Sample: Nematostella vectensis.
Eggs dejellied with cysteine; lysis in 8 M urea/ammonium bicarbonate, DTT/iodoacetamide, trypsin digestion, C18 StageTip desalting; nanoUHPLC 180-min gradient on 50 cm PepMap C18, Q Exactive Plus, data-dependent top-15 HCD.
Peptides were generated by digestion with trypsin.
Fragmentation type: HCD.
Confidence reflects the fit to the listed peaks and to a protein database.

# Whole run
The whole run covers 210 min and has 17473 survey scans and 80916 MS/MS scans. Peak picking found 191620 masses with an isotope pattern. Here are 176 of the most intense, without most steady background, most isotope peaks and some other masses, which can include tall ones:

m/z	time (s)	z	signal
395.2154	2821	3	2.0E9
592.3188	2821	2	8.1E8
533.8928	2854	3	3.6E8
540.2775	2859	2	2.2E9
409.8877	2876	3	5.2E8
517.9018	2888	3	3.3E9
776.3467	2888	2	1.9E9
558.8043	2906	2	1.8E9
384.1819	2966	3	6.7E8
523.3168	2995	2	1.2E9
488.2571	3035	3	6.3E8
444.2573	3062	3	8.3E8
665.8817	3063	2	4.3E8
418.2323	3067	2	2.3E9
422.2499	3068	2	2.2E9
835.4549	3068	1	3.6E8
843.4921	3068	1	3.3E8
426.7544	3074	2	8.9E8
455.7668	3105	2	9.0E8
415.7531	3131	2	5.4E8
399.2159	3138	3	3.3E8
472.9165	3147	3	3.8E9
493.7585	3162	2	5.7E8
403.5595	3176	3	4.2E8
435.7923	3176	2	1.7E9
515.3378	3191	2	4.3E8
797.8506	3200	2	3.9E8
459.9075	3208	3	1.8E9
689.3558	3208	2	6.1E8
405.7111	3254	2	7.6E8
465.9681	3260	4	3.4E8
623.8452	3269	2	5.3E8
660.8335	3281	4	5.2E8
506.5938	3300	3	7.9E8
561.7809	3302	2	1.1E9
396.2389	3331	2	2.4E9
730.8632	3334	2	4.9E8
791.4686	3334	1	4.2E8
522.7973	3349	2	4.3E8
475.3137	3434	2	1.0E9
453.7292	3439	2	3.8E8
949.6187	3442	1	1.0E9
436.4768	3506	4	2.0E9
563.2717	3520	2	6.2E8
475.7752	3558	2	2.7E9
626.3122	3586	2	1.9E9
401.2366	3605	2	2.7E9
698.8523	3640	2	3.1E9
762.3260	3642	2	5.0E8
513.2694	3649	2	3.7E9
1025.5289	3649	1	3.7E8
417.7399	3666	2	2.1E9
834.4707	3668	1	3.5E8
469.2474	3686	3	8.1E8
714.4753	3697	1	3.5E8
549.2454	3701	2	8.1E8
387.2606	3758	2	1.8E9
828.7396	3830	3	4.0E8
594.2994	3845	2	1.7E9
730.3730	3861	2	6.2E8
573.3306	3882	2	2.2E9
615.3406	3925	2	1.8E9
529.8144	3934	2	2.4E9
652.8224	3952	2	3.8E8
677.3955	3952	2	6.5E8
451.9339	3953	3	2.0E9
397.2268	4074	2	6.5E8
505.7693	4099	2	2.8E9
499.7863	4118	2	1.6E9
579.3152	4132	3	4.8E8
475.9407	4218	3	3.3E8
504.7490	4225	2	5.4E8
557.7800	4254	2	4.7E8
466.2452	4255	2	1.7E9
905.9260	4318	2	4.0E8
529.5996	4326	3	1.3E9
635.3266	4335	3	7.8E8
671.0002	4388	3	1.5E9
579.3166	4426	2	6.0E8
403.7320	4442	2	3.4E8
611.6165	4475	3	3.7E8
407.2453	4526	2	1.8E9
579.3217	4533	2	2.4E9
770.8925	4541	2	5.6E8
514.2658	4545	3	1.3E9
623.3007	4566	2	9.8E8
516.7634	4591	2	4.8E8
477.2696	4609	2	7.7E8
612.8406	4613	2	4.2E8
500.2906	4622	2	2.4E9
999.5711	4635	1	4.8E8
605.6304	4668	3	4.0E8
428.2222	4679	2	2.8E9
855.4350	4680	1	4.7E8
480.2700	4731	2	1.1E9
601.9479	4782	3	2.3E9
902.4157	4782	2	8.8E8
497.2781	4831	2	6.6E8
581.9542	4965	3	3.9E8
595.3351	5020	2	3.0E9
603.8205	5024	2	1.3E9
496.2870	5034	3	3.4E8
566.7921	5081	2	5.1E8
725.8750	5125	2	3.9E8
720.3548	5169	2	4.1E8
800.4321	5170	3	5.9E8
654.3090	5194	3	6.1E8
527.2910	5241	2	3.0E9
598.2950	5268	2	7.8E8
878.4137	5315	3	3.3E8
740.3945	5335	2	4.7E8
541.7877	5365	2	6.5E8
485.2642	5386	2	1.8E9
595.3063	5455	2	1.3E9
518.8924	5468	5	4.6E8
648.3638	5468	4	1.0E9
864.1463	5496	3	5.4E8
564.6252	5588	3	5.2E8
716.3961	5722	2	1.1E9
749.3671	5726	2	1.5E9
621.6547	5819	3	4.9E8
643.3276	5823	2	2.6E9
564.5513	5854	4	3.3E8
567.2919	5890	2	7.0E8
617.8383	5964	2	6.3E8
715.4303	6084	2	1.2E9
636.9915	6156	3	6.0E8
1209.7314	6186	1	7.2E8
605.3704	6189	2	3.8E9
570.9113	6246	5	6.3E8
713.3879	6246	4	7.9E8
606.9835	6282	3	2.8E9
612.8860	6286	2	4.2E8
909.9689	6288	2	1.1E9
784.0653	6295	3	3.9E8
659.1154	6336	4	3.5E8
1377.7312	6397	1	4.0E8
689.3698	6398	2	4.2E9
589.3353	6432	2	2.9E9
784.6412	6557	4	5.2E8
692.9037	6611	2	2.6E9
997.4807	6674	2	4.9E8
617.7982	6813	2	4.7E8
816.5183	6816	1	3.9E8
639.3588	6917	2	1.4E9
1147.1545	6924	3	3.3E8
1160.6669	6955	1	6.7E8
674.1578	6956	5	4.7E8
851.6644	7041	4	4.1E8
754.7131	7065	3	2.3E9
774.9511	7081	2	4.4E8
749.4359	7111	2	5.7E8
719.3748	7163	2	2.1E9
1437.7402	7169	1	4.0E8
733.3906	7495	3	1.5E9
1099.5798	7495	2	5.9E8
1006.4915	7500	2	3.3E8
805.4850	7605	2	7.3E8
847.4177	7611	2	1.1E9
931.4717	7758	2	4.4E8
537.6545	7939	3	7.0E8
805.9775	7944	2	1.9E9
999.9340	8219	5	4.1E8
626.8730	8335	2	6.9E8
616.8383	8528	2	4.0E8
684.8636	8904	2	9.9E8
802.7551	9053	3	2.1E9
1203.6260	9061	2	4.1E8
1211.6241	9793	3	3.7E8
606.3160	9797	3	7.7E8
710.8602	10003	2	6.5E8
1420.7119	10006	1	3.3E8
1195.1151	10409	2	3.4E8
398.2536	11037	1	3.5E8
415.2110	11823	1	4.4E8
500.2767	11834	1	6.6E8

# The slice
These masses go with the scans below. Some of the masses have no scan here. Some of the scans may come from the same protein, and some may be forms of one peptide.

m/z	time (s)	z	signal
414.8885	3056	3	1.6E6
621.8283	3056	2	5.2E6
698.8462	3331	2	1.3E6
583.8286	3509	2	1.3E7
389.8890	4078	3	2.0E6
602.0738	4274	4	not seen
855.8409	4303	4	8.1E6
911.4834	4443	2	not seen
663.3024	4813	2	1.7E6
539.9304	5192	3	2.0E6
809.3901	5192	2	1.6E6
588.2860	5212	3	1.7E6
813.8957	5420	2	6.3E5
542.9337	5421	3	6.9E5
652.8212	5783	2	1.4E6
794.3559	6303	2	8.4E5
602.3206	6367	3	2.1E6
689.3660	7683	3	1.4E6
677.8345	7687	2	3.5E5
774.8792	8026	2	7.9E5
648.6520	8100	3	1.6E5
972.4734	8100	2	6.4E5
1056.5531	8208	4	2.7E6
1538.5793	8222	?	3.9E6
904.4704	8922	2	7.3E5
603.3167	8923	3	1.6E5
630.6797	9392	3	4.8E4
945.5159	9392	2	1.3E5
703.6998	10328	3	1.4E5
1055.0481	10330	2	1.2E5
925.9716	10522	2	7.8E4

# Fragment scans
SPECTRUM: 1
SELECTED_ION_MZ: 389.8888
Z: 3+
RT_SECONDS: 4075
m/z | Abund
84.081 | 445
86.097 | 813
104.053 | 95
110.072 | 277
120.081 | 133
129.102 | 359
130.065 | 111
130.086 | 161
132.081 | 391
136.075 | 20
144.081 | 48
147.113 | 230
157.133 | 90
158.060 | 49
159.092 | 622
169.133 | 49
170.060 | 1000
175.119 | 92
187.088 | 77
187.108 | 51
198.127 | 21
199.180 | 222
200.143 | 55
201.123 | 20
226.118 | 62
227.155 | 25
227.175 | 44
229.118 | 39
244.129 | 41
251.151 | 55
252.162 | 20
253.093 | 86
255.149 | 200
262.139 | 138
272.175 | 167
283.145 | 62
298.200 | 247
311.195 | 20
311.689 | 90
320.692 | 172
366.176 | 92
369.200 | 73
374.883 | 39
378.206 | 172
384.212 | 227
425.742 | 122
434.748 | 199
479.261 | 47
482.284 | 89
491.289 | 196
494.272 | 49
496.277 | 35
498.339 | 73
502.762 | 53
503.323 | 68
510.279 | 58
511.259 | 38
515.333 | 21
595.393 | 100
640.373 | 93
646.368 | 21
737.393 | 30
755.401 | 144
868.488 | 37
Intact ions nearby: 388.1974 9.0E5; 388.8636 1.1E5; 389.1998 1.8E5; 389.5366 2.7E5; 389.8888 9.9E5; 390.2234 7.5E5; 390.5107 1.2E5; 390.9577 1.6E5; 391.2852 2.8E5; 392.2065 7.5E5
Assigned peaks: 147.113 y_1 +K, 262.139 y_2 +D, 503.323 y_4 +LK, 252.162 y_4++, 640.373 y_5 +H, 320.692 y_5++, 755.401 y_6 +D, 378.206 y_6++, 868.488 y_7 +L, 434.748 y_7++, 491.289 y_8++ +L, 129.102 y_1-H2O, 130.086 y_1-NH3, 244.129 y_2-H2O, 187.108 y_3-NH3++, 311.689 y_5-H2O++, 737.393 y_6-H2O, 369.200 y_6-H2O++, 425.742 y_7-H2O++, 482.284 y_8-H2O++, 502.762 b_8-NH3++, 272.175 a_2, 384.212 prec-NH3+++, 199.180 int LL-CO, 201.123 int LD-CO, 227.175 int LL, 229.118 int LD, 251.151 int HL, 253.093 int DH, 366.176 int LDH, 479.261 int LLDH, 494.272 int DHLK, 84.081 immonium K-NH3, 86.097 immonium L/I, 110.072 immonium H, 159.092 immonium W
Candidate peptides: {"WLLDHLKDK": 0.99}
Source protein: Glucose-6-phosphate isomerase (NEMVEDRAFT_v1g189712, A7SGU1)

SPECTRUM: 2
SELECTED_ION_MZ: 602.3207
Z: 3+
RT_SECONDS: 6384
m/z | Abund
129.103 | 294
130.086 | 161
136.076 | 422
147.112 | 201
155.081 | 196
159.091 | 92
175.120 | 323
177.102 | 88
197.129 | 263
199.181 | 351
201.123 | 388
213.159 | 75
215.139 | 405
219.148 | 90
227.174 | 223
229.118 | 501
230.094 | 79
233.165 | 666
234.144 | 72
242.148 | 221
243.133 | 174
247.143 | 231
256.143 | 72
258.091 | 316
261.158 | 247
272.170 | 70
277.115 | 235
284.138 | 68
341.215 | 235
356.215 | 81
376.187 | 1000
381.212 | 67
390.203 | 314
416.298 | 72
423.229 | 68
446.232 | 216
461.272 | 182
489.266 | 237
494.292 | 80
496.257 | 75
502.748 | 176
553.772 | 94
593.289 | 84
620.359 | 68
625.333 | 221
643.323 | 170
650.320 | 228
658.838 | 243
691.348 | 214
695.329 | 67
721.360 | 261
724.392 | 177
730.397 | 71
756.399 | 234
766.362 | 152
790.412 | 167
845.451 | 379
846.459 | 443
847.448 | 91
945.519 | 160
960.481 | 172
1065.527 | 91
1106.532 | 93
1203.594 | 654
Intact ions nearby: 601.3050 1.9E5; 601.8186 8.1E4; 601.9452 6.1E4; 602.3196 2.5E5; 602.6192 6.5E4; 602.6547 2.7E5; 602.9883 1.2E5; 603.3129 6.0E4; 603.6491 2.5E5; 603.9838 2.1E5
Assigned peaks: 175.120 y_1 +R, 416.298 y_3 +LK, 691.348 y_5 +C(cam)D, 790.412 y_6 +V, 1106.532 y_9 +GMQ, 553.772 y_9++, 1203.594 y_10 +P, 658.838 y_11++ +I, 261.158 b_2 +LF, 376.187 b_3 +D, 489.266 b_4 +I, 593.289 y_10-H2O++, 650.320 y_11-NH3++, 233.165 a_2, 461.272 a_4
Candidate peptides: {"LFDIIPGMQVC(cam)DLKR": 0.99}
Source protein: RRM domain-containing protein (NEMVEDRAFT_v1g163860, A7RXI1)

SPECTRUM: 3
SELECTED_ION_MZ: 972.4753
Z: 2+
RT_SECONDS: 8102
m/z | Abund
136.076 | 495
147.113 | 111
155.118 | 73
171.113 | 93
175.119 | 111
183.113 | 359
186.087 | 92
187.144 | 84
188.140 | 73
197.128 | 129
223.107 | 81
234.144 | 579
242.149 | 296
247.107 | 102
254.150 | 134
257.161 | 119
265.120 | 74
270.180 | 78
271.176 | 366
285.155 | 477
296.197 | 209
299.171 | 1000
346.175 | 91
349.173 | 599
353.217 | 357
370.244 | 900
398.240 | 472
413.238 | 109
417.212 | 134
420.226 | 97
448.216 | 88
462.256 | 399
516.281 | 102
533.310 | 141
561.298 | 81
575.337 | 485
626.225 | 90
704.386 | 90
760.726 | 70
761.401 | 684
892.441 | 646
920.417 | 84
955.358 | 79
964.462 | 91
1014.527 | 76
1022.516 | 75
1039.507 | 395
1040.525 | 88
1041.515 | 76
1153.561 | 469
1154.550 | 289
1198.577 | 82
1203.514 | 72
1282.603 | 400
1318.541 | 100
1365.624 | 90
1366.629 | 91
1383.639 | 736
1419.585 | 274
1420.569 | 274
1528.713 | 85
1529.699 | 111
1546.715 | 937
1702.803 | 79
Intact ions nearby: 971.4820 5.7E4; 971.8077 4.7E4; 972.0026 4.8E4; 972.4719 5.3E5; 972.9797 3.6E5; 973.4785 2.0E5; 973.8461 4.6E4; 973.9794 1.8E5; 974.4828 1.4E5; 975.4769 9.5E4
Assigned peaks: 147.113 y_1 +K, 234.144 y_2 +S, 349.173 y_3 +D, 462.256 y_4 +L, 575.337 y_5 +L, 704.386 y_6 +E, 761.401 y_7 +G, 892.441 y_8 +M, 1039.507 y_9 +F, 1153.561 y_10 +N, 1282.603 y_11 +E, 1383.639 y_12 +T, 1546.715 y_13 +Y, 1702.803 y_15 +GV, 242.149 b_3 +GAL, 299.171 b_4 +G, 398.240 b_5 +V, 561.298 b_6 +Y, 1365.624 y_12-H2O, 1366.629 y_12-NH3, 1528.713 y_13-H2O, 1529.699 y_13-NH3, 271.176 a_4, 370.244 a_5, 533.310 a_6, 171.113 int LG, 247.107 int YT-H2O, 265.120 int YT, 270.180 int LGV, 413.238 int GELL, 136.076 immonium Y
Candidate peptides: {"GALGVYTENFMGELLDSK": 0.99}
Source protein: DUF885 domain-containing protein (NEMVEDRAFT_v1g243116, A7S620)

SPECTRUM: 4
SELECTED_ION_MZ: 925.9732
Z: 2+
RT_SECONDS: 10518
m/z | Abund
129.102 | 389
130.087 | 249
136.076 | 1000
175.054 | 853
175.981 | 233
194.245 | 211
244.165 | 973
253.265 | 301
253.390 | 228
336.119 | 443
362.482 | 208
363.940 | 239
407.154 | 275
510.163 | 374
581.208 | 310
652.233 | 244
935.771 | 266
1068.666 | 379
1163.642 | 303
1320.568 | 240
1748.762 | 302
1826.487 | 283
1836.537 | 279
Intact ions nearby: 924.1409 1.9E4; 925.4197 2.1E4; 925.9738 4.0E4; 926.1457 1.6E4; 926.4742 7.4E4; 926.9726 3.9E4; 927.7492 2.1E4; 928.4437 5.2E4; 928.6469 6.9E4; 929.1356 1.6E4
Assigned peaks: 244.165 y_2 +PK, 1068.666 y_10, 175.054 b_1 +(carb)-M, 510.163 b_4 +YGD, 581.208 b_5 +A, 652.233 b_6 +A, 129.102 y_1-H2O, 130.087 y_1-NH3, 336.119 int YGD, 407.154 int YGDA, 136.076 immonium Y
Candidate peptides: {"(carb)-MYGDAAMTALILEALPK": 0.40, "none of these": 0.60}
Source protein: Band 7 domain-containing protein (NEMVEDRAFT_v1g189130, A7SF43), if the peptide is right

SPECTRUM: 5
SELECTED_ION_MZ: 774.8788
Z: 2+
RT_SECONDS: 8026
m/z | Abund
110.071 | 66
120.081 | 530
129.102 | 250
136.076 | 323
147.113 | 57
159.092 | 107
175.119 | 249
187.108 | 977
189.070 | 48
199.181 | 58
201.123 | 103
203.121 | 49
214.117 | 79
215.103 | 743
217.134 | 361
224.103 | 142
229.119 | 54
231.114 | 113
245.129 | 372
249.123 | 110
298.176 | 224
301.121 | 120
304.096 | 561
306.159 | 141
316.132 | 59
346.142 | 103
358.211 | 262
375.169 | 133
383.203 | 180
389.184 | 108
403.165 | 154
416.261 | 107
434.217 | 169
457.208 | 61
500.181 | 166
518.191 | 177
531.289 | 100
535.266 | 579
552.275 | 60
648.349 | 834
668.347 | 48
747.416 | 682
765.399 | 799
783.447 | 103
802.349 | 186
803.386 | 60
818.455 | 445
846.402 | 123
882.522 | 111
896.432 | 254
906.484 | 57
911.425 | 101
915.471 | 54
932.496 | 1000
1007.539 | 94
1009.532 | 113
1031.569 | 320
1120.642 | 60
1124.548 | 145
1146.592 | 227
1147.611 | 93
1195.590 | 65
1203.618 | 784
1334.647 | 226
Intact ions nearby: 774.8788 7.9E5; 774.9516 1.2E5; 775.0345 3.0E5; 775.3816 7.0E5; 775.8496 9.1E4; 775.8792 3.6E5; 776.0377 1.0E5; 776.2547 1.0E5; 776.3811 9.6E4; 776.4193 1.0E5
Assigned peaks: 175.119 y_1 +R, 306.159 y_2 +M, 434.217 y_3 +Q, 535.266 y_4 +T, 648.349 y_5 +L, 747.416 y_6 +V, 818.455 y_7 +A, 932.496 y_8 +N, 1031.569 y_9 +V, 1146.592 y_10 +D, 1203.618 y_11 +G, 1334.647 y_12 +M, 215.103 b_2 +DV, 346.142 b_3 +M, 403.165 b_4 +G, 518.191 b_5 +D, 915.471 y_8-NH3, 500.181 b_5-H2O, 187.108 a_2, 375.169 a_4, 189.070 int MG, 203.121 int VM-CO, 214.117 int VN, 231.114 int VM, 304.096 int MGD
Candidate peptides: {"DVMGDVNAVLTQMR": 0.99}
Source protein: Glucose-6-phosphate isomerase (NEMVEDRAFT_v1g189712, A7SGU1)

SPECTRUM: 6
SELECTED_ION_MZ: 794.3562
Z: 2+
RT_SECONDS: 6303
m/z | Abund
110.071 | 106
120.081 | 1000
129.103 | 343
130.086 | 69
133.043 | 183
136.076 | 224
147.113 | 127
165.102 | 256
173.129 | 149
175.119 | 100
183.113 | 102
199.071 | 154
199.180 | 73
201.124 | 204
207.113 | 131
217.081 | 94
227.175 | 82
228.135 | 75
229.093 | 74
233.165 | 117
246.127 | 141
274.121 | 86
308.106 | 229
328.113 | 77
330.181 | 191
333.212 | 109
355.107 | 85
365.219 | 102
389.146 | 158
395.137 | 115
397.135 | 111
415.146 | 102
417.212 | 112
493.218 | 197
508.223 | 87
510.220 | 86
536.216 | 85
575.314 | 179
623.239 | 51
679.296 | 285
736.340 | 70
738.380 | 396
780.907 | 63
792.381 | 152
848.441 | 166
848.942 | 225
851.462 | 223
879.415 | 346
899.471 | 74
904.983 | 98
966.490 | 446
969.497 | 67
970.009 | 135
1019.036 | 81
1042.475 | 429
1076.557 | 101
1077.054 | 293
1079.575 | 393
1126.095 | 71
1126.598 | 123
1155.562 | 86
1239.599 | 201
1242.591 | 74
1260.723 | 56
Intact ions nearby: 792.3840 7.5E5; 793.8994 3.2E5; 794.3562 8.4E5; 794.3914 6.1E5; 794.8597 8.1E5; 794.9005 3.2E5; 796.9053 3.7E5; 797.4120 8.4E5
Assigned peaks: 175.119 y_1 +R, 493.218 y_4 +C(cam)TG, 679.296 y_5 +W, 792.381 y_6 +L, 879.415 y_7 +S, 1042.475 y_8 +Y, 1155.562 y_9 +L, 1242.591 y_10 +S, 217.081 b_2 +ES, 199.071 b_2-H2O, 328.113 b_3-H2O, 415.146 b_4-H2O, 133.043 immonium C(cam), 136.076 immonium Y
Candidate peptides: {"ESESLYSLWC(cam)TGR": 0.99}
Source protein: PAT complex subunit CCDC47 (NEMVEDRAFT_v1g203929, A7RYA4)

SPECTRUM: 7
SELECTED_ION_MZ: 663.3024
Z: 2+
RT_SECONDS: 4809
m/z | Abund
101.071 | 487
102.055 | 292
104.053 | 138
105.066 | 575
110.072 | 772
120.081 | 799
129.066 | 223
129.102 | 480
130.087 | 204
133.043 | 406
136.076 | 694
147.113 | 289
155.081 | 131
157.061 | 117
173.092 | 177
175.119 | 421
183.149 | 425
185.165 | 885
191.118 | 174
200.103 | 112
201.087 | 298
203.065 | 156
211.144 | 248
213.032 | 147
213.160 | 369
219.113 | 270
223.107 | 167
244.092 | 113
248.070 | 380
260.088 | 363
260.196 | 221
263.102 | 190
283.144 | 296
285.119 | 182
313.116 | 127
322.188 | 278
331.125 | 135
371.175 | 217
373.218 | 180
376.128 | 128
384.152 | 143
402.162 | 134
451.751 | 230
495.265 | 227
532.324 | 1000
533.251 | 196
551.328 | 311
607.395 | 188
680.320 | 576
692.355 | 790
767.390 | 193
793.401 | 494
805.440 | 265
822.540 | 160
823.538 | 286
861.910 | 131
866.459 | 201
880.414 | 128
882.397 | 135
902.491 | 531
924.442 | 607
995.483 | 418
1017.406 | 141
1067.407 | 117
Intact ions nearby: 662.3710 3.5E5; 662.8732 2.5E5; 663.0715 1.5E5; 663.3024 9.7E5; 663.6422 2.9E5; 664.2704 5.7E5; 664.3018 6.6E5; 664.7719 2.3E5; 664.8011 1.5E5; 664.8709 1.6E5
Assigned peaks: 175.119 y_1 +R, 373.218 y_3 +PT, 533.251 y_4 +C(cam), 680.320 y_5 +F, 793.401 y_6 +I, 924.442 y_7 +M, 995.483 y_8 +A, 203.065 b_2 +SD, 260.088 b_3 +G, 331.125 b_4 +A, 402.162 b_5 +A, 313.116 b_4-H2O, 384.152 b_5-H2O, 200.103 int GAA, 244.092 int DGA, 104.053 immonium M, 120.081 immonium F, 133.043 immonium C(cam)
Candidate peptides: {"SDGAAMIFC(cam)PTR": 0.99}
Source protein: DUF885 domain-containing protein (NEMVEDRAFT_v1g243116, A7S620)

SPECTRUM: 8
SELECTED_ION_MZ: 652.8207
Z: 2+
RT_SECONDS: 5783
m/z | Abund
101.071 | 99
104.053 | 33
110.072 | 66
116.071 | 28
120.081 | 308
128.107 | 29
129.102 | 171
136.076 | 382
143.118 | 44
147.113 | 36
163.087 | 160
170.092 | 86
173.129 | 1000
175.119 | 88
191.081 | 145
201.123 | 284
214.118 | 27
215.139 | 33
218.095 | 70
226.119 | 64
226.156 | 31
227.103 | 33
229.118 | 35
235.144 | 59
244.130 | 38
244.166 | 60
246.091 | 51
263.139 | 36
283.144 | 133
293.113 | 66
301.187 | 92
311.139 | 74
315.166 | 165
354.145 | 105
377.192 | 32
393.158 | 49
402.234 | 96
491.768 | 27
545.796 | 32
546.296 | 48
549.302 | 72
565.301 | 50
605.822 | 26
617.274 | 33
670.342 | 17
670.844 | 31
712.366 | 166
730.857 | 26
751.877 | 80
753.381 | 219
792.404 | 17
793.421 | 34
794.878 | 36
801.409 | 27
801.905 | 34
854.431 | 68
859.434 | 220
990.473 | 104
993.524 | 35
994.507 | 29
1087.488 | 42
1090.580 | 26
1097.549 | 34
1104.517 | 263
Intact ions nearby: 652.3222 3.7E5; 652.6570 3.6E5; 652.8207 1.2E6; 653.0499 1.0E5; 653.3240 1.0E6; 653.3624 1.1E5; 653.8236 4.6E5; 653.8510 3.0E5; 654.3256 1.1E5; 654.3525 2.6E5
Assigned peaks: 147.113 y_1 +K, 244.166 y_2 +P, 301.187 y_3 +G, 402.234 y_4 +T, 549.302 y_5 +F, 712.366 y_6 +Y, 859.434 y_7 +F, 990.473 y_8 +M, 1104.517 y_9 +N, 201.123 b_2 +TV, 315.166 b_3 +N, 129.102 y_1-H2O, 226.156 y_2-H2O, 1087.488 y_9-NH3, 173.129 a_2, 214.118 int VN, 218.095 int NM-CO, 246.091 int NM, 283.144 int FY-CO, 311.139 int FY, 393.158 int NMF, 104.053 immonium M, 120.081 immonium F, 136.076 immonium Y
Candidate peptides: {"TVNMFYFTGPK": 0.99}
Source protein: DUF885 domain-containing protein (NEMVEDRAFT_v1g243116, A7S620)

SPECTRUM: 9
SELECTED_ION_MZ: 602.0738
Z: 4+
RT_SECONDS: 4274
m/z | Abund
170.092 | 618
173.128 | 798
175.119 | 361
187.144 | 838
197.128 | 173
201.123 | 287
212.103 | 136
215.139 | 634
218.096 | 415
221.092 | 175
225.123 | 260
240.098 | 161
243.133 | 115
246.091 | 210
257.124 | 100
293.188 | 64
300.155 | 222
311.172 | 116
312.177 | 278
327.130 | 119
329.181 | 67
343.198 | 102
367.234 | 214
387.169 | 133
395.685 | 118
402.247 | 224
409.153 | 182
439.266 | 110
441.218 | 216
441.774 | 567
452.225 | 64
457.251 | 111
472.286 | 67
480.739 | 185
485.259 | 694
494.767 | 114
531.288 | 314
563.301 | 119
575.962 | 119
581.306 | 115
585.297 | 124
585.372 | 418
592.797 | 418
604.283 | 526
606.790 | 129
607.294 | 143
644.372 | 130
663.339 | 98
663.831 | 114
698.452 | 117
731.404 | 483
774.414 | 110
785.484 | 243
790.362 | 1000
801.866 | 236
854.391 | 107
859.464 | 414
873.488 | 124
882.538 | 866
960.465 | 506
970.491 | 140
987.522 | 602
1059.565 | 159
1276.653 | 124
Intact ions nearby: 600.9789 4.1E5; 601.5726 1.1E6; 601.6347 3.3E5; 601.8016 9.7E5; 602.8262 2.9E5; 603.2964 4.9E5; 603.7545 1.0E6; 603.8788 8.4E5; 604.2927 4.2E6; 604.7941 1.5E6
Assigned peaks: 585.372 y_5, 293.188 y_5++, 698.452 y_6 +L, 785.484 y_7 +S, 882.538 y_8 +P, 441.774 y_8++, 246.091 b_2 +NM, 409.153 b_3 +Y, 1276.653 b_11, 218.096 a_2
Candidate peptides: {"NMYTVARPIETSSAPSLPNVKK at M+2": 0.90}
Source protein: Protein OSCP1 (NEMVEDRAFT_v1g129196, A7SRX4)

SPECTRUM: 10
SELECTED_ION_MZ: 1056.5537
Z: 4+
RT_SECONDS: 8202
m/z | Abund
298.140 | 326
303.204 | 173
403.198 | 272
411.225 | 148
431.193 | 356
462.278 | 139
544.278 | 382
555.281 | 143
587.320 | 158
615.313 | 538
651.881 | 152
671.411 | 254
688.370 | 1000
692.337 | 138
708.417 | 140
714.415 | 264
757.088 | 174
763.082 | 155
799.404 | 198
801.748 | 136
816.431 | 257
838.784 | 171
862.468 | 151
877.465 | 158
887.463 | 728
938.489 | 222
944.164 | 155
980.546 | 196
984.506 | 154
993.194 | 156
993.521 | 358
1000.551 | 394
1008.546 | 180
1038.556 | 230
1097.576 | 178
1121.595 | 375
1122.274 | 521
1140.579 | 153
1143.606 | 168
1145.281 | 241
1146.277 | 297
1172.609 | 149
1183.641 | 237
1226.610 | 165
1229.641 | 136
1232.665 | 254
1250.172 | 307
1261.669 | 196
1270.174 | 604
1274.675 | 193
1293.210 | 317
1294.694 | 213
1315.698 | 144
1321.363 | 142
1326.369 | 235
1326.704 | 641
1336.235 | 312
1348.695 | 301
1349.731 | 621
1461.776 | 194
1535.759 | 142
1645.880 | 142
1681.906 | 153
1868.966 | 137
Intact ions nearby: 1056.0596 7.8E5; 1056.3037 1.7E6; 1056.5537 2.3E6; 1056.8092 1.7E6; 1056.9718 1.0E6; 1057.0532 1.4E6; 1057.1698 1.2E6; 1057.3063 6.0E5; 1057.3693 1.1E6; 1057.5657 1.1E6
Assigned peaks: 462.278 y_4, 688.370 y_6 +PE, 816.431 y_7 +Q, 887.463 y_8 +A, 1000.551 y_9 +L, 1261.669 y_11 +NF, 1348.695 y_12 +S, 1461.776 y_13 +L, 1336.235 y_24++, 1008.546 y_27+++ +THN, 1681.906 y_30++ +PIE, 1121.595 y_30+++, 1145.281 y_31+++ +A, 1326.369 y_36+++, 799.404 y_7-NH3, 938.489 b_9-H2O, 298.140 int PEA, 411.225 int APIE, 431.193 int PADF, 544.278 int PADFL, 615.313 int PADFLA, 692.337 int PIETHN, 1326.704 y_36+++ 13C
Candidate peptides: {"MIPADFLAPIETHNPISNGLHHQILLSNFLAQPEALMK at M+2": 0.50, "MIPADFLAPIETHNPISN(deam)GLHHQILLSNFLAQPEALMK at M+1": 0.20, "MIPADFLAPIETHN(deam)PISNGLHHQILLSNFLAQPEALMK at M+1": 0.15}
Either deamidation, or the instrument picked a heavier isotope.
Source protein: Glucose-6-phosphate isomerase (NEMVEDRAFT_v1g189712, A7SGU1)

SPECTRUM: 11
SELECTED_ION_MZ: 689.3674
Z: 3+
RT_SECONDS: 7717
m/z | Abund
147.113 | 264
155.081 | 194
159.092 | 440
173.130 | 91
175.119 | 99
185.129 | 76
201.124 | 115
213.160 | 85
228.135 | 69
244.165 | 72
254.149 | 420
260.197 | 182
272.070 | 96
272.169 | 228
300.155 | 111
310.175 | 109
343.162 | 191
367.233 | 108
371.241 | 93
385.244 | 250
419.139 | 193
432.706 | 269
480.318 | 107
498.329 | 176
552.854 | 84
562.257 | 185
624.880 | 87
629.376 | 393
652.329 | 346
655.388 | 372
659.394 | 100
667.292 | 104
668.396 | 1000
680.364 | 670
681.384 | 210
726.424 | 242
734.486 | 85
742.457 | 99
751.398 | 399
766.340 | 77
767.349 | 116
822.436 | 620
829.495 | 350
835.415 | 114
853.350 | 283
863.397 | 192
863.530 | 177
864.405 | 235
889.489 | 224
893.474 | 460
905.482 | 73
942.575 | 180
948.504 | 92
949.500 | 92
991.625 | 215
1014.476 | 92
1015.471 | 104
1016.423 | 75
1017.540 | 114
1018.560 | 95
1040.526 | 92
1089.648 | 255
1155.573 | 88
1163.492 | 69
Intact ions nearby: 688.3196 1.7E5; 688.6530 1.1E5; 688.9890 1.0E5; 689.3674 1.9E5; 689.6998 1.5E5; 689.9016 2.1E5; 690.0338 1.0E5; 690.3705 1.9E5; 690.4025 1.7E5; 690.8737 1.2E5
Assigned peaks: 147.113 y_1 +K, 310.175 y_2 +Y, 652.329 y_5 +NEV, 751.398 y_6 +V, 822.436 y_7 +A, 893.474 y_8 +A, 1155.573 y_10 +DF, 385.244 b_4, 498.329 b_5 +L, 155.081 b_2-H2O, 254.149 b_3-H2O, 367.233 b_4-H2O, 480.318 b_5-H2O, 244.165 a_3, 300.155 int LAD, 343.162 int DIN
Candidate peptides: {"ATVLLADINDFAAVNEVYK": 0.99}
Source protein: 2-iminobutanoate/2-iminopropanoate deaminase (NEMVEDRAFT_v1g242360, A7S2C7)

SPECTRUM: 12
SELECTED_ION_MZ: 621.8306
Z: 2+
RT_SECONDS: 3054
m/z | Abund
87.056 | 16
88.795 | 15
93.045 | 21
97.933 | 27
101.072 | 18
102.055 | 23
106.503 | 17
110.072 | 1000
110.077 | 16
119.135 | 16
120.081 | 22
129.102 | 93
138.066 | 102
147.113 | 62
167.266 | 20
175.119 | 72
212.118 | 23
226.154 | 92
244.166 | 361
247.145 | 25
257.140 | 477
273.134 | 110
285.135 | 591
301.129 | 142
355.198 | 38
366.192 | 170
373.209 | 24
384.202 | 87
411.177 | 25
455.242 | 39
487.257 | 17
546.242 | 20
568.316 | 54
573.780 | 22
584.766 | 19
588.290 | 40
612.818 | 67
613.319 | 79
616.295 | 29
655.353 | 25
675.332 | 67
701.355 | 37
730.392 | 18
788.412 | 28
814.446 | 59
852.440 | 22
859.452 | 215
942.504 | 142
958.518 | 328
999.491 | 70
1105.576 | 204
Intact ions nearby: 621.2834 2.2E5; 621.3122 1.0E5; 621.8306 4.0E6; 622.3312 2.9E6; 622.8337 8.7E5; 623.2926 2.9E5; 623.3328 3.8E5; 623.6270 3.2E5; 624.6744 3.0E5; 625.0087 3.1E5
Assigned peaks: 147.113 y_1 +K, 244.166 y_2 +P, 373.209 y_3 +E, 487.257 y_4 +N, 588.290 y_5 +T, 675.332 y_6 +S, 788.412 y_7 +L, 859.452 y_8 +A, 958.518 y_9 +V, 1105.576 y_10 +F, 285.135 b_2 +HF, 384.202 b_3 +V, 455.242 b_4 +A, 568.316 b_5 +L, 655.353 b_6 +S, 999.491 b_9 +TNE, 129.102 y_1-H2O, 226.154 y_2-H2O, 355.198 y_3-H2O, 366.192 b_3-H2O, 852.440 b_8-H2O, 257.140 a_2, 612.818 prec-H2O++, 613.319 prec-NH3++, 247.145 int FV, 87.056 immonium N, 102.055 immonium E, 110.072 immonium H, 120.081 immonium F
Candidate peptides: {"HFVALSTNEPK": 0.99}
Source protein: Glucose-6-phosphate isomerase (NEMVEDRAFT_v1g189712, A7SGU1)

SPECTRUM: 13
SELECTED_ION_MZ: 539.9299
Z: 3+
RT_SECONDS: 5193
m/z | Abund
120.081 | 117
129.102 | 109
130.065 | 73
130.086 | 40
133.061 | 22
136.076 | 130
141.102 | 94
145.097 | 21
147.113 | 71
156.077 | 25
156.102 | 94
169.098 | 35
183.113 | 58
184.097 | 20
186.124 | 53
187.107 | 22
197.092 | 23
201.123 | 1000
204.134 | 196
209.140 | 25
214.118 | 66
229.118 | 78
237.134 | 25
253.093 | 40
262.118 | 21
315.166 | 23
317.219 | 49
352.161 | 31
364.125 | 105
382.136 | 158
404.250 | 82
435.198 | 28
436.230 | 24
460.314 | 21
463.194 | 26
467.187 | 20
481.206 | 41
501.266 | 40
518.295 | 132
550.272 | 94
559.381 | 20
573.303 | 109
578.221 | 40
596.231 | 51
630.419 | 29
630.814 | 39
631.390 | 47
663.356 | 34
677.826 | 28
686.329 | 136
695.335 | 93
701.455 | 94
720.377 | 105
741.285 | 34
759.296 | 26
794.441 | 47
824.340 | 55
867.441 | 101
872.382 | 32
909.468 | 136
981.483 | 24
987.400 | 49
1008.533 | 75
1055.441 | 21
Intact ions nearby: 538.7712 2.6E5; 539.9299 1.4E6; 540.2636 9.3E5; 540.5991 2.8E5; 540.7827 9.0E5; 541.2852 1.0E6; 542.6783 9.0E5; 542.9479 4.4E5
Assigned peaks: 147.113 y_1 +K, 204.134 y_2 +G, 317.219 y_3 +L, 404.250 y_4 +S, 518.295 y_5 +N, 794.441 y_7 +YL, 909.468 y_8 +D, 1008.533 y_9 +V, 573.303 y_10++ +H, 630.814 y_11++ +D, 695.335 y_12++ +E, 229.118 b_2 +DI, 824.340 b_7, 987.400 b_8 +Y, 129.102 y_1-H2O, 130.086 y_1-NH3, 186.124 y_2-H2O, 187.107 y_2-NH3, 501.266 y_5-NH3, 686.329 y_12-H2O++, 201.123 a_2, 209.140 int HV-CO, 237.134 int HV, 253.093 int DH, 315.166 int LNS, 352.161 int DHV, 364.125 int EDH-H2O, 382.136 int EDH, 467.187 int DHVD, 481.206 int EDHV, 136.076 immonium Y
Candidate peptides: {"DIEDHVDYLNSLGK": 0.99}
Source protein: Band 7 domain-containing protein (NEMVEDRAFT_v1g189130, A7SF43)
Likely interfering peptide: VNFGINGFGR, charge 2, m/z 540.78; its peaks: 214.118 b_2, 436.230 y_4, 550.272 y_5, 663.356 y_6, 720.377 y_7

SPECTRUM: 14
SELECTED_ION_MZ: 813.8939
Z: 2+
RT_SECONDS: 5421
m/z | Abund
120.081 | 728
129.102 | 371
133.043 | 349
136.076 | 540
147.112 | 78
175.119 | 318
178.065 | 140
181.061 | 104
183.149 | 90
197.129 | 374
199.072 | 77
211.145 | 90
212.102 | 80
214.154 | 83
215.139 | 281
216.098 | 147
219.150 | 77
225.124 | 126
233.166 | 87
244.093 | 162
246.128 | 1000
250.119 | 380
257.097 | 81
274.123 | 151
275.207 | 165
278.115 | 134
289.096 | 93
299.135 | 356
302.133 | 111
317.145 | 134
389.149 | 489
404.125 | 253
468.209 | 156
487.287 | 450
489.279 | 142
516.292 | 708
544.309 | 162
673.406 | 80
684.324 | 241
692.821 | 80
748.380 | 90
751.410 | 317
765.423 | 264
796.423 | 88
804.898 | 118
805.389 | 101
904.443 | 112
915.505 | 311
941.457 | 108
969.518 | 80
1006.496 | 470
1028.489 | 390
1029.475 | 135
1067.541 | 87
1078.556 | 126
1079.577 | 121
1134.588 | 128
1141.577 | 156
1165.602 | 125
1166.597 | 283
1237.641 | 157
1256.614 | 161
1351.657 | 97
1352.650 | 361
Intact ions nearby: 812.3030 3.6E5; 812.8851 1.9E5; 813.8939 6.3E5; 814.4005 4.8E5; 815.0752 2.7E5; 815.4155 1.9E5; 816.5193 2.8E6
Assigned peaks: 147.112 y_1 +K, 275.207 y_2 +K, 487.287 y_4 +PD, 941.457 y_7 +FFC(cam), 1028.489 y_8 +S, 1141.577 y_9 +L, 1256.614 y_10 +D, 692.821 y_11++ +Q, 129.102 y_1-H2O, 684.324 y_11-NH3++, 225.124 b_2-H2O, 468.209 b_4-H2O, 215.139 a_2, 804.898 prec-H2O++, 805.389 prec-NH3++, 120.081 immonium F, 133.043 immonium C(cam)
Candidate peptides: {"ELQDLSFFC(cam)PDKK": 0.99}
Source protein: PAT complex subunit CCDC47 (NEMVEDRAFT_v1g203929, A7RYA4)
Likely interfering peptide: C(cam)LDASYQNAINSLR, charge 2, m/z 812.89; its peaks: 175.119 y_1, 274.123 b_2, 389.149 b_3, 489.279 y_4, 915.505 y_8, 1165.602 y_10, 1351.657 y_12

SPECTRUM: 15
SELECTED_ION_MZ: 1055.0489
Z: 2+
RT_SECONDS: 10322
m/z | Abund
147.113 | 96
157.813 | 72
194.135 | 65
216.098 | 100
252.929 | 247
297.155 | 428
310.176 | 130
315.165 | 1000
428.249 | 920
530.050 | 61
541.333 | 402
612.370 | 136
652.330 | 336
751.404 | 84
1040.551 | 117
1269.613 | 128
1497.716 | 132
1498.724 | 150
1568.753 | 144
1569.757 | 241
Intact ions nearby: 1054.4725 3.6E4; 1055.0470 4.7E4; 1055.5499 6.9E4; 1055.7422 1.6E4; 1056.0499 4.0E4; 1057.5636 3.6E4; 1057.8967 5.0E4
Against scan 11, this peptide measures about 43.00 Da heavier. Recurring here: that scan's y_1, y_2, y_5 and y_6. Shifted by that mass: scan 11's b_4 to 428.249, b_5 to 541.333.
Assigned peaks: 147.113 y_1 +K, 310.176 y_2 +Y, 652.330 y_5 +NEV, 751.404 y_6 +V, 1040.551 y_9 +FAA, 1269.613 y_11 +ND, 1497.716 y_13 +DI, 1568.753 y_14 +A, 216.098 b_2 +(carb)-AT, 315.165 b_3 +V, 428.249 b_4 +L, 541.333 b_5 +L, 612.370 b_6 +A, 297.155 b_3-H2O, 1498.724 y_13 13C, 1569.757 y_14 13C
Candidate peptides: {"(carb)-ATVLLADINDFAAVNEVYK": 0.90}
Source protein: 2-iminobutanoate/2-iminopropanoate deaminase (NEMVEDRAFT_v1g242360, A7S2C7)

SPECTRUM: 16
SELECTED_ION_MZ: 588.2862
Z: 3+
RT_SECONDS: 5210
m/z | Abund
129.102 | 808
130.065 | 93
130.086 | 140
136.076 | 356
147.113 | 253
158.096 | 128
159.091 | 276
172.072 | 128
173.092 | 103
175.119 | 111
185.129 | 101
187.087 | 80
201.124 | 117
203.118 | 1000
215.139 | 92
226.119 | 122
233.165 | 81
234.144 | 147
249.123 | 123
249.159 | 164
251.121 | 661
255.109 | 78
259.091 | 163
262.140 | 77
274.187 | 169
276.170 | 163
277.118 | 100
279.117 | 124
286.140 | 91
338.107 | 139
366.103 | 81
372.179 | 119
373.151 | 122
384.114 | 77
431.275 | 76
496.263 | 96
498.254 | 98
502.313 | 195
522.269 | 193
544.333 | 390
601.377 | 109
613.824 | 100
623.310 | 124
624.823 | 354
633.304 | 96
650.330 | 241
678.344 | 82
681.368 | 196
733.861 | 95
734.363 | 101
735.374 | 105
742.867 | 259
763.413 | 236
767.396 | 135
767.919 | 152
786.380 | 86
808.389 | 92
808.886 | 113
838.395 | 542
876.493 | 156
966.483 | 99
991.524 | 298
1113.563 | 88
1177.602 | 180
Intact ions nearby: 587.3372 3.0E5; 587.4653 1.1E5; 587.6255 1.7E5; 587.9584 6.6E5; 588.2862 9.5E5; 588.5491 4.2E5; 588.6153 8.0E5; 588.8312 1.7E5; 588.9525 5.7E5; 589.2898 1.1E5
Assigned peaks: 147.113 y_1 +K, 234.144 y_2 +S, 498.254 y_4 +TY, 838.395 y_7 +PQD, 966.483 y_8 +K, 1113.563 y_9 +F, 613.824 y_10++ +L, 678.344 y_11++ +E, 742.867 y_12++ +E, 808.389 y_13++ +M, 279.117 b_2 +FM, 633.304 b_10++, 129.102 y_1-H2O, 130.086 y_1-NH3, 733.861 y_12-H2O++, 734.363 y_12-NH3++, 251.121 a_2, 372.179 int EEL, 136.076 immonium Y, 808.886 y_13++ 13C
Candidate peptides: {"FMEELFKPQDTYSK": 0.99}
Source protein: Protein OSCP1 (NEMVEDRAFT_v1g129196, A7SRX4)

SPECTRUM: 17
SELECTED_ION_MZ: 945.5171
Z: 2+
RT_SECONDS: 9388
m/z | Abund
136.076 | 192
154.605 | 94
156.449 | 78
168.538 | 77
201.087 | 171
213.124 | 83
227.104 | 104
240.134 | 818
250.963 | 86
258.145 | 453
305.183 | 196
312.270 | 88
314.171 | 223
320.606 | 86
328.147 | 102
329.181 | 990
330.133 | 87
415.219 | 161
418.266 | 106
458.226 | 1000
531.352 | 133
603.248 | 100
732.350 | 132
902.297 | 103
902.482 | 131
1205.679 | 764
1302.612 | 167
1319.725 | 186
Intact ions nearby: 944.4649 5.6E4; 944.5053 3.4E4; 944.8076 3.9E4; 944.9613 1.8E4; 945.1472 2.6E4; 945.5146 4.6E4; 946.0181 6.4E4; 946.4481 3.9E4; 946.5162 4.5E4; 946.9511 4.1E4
Assigned peaks: 305.183 y_3 +ASK, 418.266 y_4 +I, 531.352 y_5 +I, 1205.679 y_11, 1319.725 y_12 +N, 258.145 b_2 +(carb)-TL, 329.181 b_3 +A, 458.226 b_4 +E, 240.134 b_2-H2O, 201.087 int AE, 227.104 int PE, 314.171 int LAE
Candidate peptides: {"(carb)-TLAELNPETSLFIIASK": 0.90}
Source protein: Glucose-6-phosphate isomerase (NEMVEDRAFT_v1g189712, A7SGU1)

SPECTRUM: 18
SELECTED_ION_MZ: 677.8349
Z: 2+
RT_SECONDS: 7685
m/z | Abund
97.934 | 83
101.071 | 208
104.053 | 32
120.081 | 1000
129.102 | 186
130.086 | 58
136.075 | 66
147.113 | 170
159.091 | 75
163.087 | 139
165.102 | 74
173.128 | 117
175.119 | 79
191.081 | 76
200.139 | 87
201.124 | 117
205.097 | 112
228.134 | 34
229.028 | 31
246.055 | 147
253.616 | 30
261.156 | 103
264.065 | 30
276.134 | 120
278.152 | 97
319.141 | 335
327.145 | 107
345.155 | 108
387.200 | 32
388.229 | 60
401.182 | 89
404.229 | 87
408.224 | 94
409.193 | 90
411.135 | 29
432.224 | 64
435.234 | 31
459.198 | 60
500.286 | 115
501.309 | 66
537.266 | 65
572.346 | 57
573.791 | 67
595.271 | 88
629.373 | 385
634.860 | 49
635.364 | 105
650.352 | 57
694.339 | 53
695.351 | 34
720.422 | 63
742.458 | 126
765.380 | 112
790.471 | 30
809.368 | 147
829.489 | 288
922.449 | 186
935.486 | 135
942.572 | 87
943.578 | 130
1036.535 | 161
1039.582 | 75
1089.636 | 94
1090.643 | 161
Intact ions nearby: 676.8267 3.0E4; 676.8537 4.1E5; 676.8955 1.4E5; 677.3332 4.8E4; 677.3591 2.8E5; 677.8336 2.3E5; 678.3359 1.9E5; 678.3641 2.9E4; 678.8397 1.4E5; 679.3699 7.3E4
Assigned peaks: 147.113 y_1 +K, 278.152 y_2 +M, 409.193 y_3 +M, 595.271 y_4 +W, 694.339 y_5 +V, 809.368 y_6 +D, 922.449 y_7 +I, 205.097 b_2 +FG, 319.141 b_3 +N, 432.224 b_4 +L, 129.102 y_1-H2O, 130.086 y_1-NH3, 404.229 a_4, 401.182 int DVW, 104.053 immonium M, 120.081 immonium F, 159.091 immonium W
Candidate peptides: {"FGNLIDVWMMK at M+1": 0.90}
Source protein: RRM domain-containing protein (NEMVEDRAFT_v1g163860, A7RXI1)

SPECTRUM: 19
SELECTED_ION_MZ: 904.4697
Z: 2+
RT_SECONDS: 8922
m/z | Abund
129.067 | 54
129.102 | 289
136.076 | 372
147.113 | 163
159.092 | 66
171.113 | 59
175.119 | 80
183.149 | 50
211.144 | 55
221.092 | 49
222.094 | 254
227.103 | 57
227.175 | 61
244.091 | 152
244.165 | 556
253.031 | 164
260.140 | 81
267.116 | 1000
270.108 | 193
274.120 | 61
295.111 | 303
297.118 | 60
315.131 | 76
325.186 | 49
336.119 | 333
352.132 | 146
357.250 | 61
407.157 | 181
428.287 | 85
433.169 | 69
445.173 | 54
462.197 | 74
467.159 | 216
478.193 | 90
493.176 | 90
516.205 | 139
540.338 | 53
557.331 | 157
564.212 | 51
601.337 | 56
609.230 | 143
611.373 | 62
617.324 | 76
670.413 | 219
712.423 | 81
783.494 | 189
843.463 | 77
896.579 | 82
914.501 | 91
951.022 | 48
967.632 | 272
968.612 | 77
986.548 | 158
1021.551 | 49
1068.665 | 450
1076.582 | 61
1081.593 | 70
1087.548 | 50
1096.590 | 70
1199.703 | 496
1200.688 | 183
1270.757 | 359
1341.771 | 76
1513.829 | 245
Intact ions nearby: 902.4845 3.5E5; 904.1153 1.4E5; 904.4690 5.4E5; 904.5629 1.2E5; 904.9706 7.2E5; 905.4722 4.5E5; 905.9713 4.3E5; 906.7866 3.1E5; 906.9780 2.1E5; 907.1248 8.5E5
Assigned peaks: 147.113 y_1 +K, 244.165 y_2 +P, 357.250 y_3 +L, 428.287 y_4 +A, 557.331 y_5 +E, 670.413 y_6 +L, 783.494 y_7 +I, 896.579 y_8 +L, 1068.665 y_10 +TA, 1199.703 y_11 +M, 1270.757 y_12 +A, 1341.771 y_13 +A, 1513.829 y_15 +GD, 295.111 b_2 +MY, 352.132 b_3 +G, 467.159 b_4 +D, 609.230 b_6 +AA, 129.102 y_1-H2O, 267.116 a_2, 183.149 int LP-CO, 211.144 int LP, 221.092 int YG, 227.175 int LI, 244.091 int GDA, 274.120 int AAM, 315.131 int GDAA, 336.119 int YGD, 407.157 int YGDA, 136.076 immonium Y
Candidate peptides: {"MYGDAAMTALILEALPK": 0.99}
Source protein: Band 7 domain-containing protein (NEMVEDRAFT_v1g189130, A7SF43)

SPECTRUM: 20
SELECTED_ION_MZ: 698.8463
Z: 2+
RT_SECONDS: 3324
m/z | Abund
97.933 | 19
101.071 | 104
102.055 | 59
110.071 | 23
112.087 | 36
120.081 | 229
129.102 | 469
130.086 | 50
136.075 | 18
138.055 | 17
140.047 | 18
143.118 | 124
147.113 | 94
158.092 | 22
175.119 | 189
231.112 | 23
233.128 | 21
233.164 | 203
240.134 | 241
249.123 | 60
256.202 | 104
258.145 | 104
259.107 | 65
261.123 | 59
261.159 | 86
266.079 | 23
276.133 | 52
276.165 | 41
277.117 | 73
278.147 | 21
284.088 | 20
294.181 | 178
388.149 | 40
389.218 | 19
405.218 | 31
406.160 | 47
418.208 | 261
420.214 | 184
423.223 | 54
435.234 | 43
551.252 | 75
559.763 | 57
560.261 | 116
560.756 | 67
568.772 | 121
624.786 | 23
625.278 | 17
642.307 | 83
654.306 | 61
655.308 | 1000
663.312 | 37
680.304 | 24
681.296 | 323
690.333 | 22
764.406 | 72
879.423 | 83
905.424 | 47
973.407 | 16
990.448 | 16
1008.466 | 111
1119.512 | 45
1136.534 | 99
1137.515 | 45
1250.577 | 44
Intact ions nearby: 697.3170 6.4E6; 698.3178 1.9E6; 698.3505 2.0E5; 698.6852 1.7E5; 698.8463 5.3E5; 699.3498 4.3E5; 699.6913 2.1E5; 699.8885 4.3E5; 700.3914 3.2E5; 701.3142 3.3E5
Assigned peaks: 147.113 y_1 +K, 423.223 y_3 +FE, 764.406 y_6 +ANR, 879.423 y_7 +D, 1008.466 y_8 +E, 1136.534 y_9 +Q, 568.772 y_9++, 642.307 y_10++ +F, 261.159 b_2 +LF, 389.218 b_3 +Q, 1250.577 b_10, 129.102 y_1-H2O, 130.086 y_1-NH3, 258.145 y_2-H2O, 405.218 y_3-H2O, 990.448 y_8-H2O, 1119.512 y_9-NH3, 559.763 y_9-H2O++, 560.261 y_9-NH3++, 233.164 a_2, 690.333 prec-NH3++, 101.071 immonium Q, 102.055 immonium E, 112.087 immonium R-NH3, 120.081 immonium F
Candidate peptides: {"LFQEDANRFEK": 0.99}
Source protein: Glucose-6-phosphate isomerase (NEMVEDRAFT_v1g189712, A7SGU1)

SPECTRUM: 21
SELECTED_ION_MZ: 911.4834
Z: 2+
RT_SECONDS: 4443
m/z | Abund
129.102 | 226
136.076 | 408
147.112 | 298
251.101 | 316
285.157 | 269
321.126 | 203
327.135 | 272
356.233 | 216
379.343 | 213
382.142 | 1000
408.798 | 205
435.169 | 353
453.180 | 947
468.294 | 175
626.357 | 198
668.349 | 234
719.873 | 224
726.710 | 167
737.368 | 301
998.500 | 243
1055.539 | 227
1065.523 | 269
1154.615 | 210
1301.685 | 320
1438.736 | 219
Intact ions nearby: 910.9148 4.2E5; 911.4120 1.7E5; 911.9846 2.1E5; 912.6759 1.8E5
Assigned peaks: 147.112 y_1 +K, 468.294 y_4 +HLA, 626.357 y_6 +GT, 1055.539 y_10, 1154.615 y_11 +V, 1301.685 y_12 +F, 1438.736 y_13 +H, 719.873 y_13++, 285.157 b_3 +GLN, 668.349 b_6 +VHF, 129.102 y_1-H2O, 737.368 b_14-H2O++
Candidate peptides: {"GLNVHFVSNIDGTHLAK": 0.99}
Source protein: Glucose-6-phosphate isomerase (NEMVEDRAFT_v1g189712, A7SGU1)

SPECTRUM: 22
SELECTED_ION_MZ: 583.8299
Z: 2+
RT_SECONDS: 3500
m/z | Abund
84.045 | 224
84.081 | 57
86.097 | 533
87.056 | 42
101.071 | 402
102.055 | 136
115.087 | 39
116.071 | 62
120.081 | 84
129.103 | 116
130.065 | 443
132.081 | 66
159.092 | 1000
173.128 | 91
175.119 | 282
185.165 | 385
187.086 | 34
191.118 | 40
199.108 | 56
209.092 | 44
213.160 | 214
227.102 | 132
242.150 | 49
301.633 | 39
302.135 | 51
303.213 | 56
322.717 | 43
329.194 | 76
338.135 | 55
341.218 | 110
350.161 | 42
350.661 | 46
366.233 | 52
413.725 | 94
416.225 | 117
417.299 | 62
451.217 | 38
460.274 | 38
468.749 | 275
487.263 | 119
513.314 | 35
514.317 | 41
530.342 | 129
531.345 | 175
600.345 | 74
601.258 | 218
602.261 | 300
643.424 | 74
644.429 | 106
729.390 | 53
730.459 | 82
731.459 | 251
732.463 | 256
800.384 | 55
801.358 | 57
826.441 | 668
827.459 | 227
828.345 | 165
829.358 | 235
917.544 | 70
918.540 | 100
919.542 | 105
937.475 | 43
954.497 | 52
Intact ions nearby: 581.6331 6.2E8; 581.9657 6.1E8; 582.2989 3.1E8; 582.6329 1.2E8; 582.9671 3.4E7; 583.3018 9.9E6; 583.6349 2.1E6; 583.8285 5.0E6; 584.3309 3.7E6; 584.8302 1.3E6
Assigned peaks: 175.119 y_1 +R, 329.194 y_3 +PG, 416.225 y_4 +S, 487.263 y_5 +A, 600.345 y_6 +L, 729.390 y_7 +E, 826.441 y_8 +P, 413.725 y_8++, 954.497 y_9 +Q, 213.160 b_2 +VI, 341.218 b_3 +Q, 937.475 y_9-NH3, 468.749 y_9-H2O++, 185.165 a_2, 84.045 immonium E-H2O, 86.097 immonium L/I, 101.071 immonium Q, 102.055 immonium E
Candidate peptides: {"VIQPELASPGR": 0.99}
Source protein: Glucose-6-phosphate isomerase (NEMVEDRAFT_v1g189712, A7SGU1)

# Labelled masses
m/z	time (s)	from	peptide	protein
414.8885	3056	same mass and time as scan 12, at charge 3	HFVALSTNEPK	Glucose-6-phosphate isomerase (A7SGU1)
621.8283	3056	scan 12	HFVALSTNEPK	Glucose-6-phosphate isomerase (A7SGU1)
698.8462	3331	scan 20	LFQEDANRFEK	Glucose-6-phosphate isomerase (A7SGU1)
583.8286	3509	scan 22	VIQPELASPGR	Glucose-6-phosphate isomerase (A7SGU1)
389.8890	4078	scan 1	WLLDHLKDK	Glucose-6-phosphate isomerase (A7SGU1)
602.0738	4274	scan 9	NMYTVARPIETSSAPSLPNVKK at M+2	Protein OSCP1 (A7SRX4)
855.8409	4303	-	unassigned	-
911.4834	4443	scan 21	GLNVHFVSNIDGTHLAK	Glucose-6-phosphate isomerase (A7SGU1)
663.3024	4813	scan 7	SDGAAMIFC(cam)PTR	DUF885 domain-containing protein (A7S620)
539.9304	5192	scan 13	DIEDHVDYLNSLGK	Band 7 domain-containing protein (A7SF43)
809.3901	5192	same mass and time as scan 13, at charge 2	DIEDHVDYLNSLGK	Band 7 domain-containing protein (A7SF43)
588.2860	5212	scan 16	FMEELFKPQDTYSK	Protein OSCP1 (A7SRX4)
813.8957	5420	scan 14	ELQDLSFFC(cam)PDKK	PAT complex subunit CCDC47 (A7RYA4)
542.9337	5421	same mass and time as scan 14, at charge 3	ELQDLSFFC(cam)PDKK	PAT complex subunit CCDC47 (A7RYA4)
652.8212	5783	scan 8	TVNMFYFTGPK	DUF885 domain-containing protein (A7S620)
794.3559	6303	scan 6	ESESLYSLWC(cam)TGR	PAT complex subunit CCDC47 (A7RYA4)
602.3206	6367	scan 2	LFDIIPGMQVC(cam)DLKR	RRM domain-containing protein (A7RXI1)
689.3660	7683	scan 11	ATVLLADINDFAAVNEVYK	2-iminobutanoate/2-iminopropanoate deaminase (A7S2C7)
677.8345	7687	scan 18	FGNLIDVWMMK at M+1	RRM domain-containing protein (A7RXI1)
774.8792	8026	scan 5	DVMGDVNAVLTQMR	Glucose-6-phosphate isomerase (A7SGU1)
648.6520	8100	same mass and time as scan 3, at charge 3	GALGVYTENFMGELLDSK	DUF885 domain-containing protein (A7S620)
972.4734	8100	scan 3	GALGVYTENFMGELLDSK	DUF885 domain-containing protein (A7S620)
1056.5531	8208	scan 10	MIPADFLAPIETHNPISNGLHHQILLSNFLAQPEALMK at M+2 (uncertain)	Glucose-6-phosphate isomerase (A7SGU1)
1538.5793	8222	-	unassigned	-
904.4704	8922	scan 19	MYGDAAMTALILEALPK	Band 7 domain-containing protein (A7SF43)
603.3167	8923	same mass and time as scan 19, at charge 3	MYGDAAMTALILEALPK	Band 7 domain-containing protein (A7SF43)
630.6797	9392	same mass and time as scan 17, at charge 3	(carb)-TLAELNPETSLFIIASK	Glucose-6-phosphate isomerase (A7SGU1)
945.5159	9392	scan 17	(carb)-TLAELNPETSLFIIASK	Glucose-6-phosphate isomerase (A7SGU1)
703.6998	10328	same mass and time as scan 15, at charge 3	(carb)-ATVLLADINDFAAVNEVYK	2-iminobutanoate/2-iminopropanoate deaminase (A7S2C7)
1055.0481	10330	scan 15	(carb)-ATVLLADINDFAAVNEVYK	2-iminobutanoate/2-iminopropanoate deaminase (A7S2C7)
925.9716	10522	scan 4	(carb)-MYGDAAMTALILEALPK (only a guess)	Band 7 domain-containing protein (A7SF43), if the peptide is right

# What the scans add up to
- Scans 1, 5, 10, 12, 17, 20, 21 and 22: 8 peptides of Glucose-6-phosphate isomerase (NEMVEDRAFT_v1g189712, A7SGU1). These scans cover residues 29-39, 117-130, 178-211, 228-236, 242-252, 403-440 and 526-536 of its 557 residues.
- Scans 2 and 18: 2 peptides of RRM domain-containing protein (NEMVEDRAFT_v1g163860, A7RXI1). These scans cover residues 252-266 and 363-373 of its 424 residues.
- Scans 3, 7 and 8: 3 peptides of DUF885 domain-containing protein (NEMVEDRAFT_v1g243116, A7S620). These scans cover residues 298-315, 497-508 and 530-540 of its 822 residues.
- Scans 6 and 14: 2 peptides of PAT complex subunit CCDC47 (NEMVEDRAFT_v1g203929, A7RYA4). These scans cover residues 127-139 and 202-214 of its 406 residues.
- Scans 9 and 16: 2 peptides of Protein OSCP1 (NEMVEDRAFT_v1g129196, A7SRX4). These scans cover residues 51-64 and 249-270 of its 326 residues.
- Scans 13 and 19: 2 peptides of Band 7 domain-containing protein (NEMVEDRAFT_v1g189130, A7SF43). These scans cover residues 156-169 and 350-366 of its 427 residues. Scan 4 may belong here too.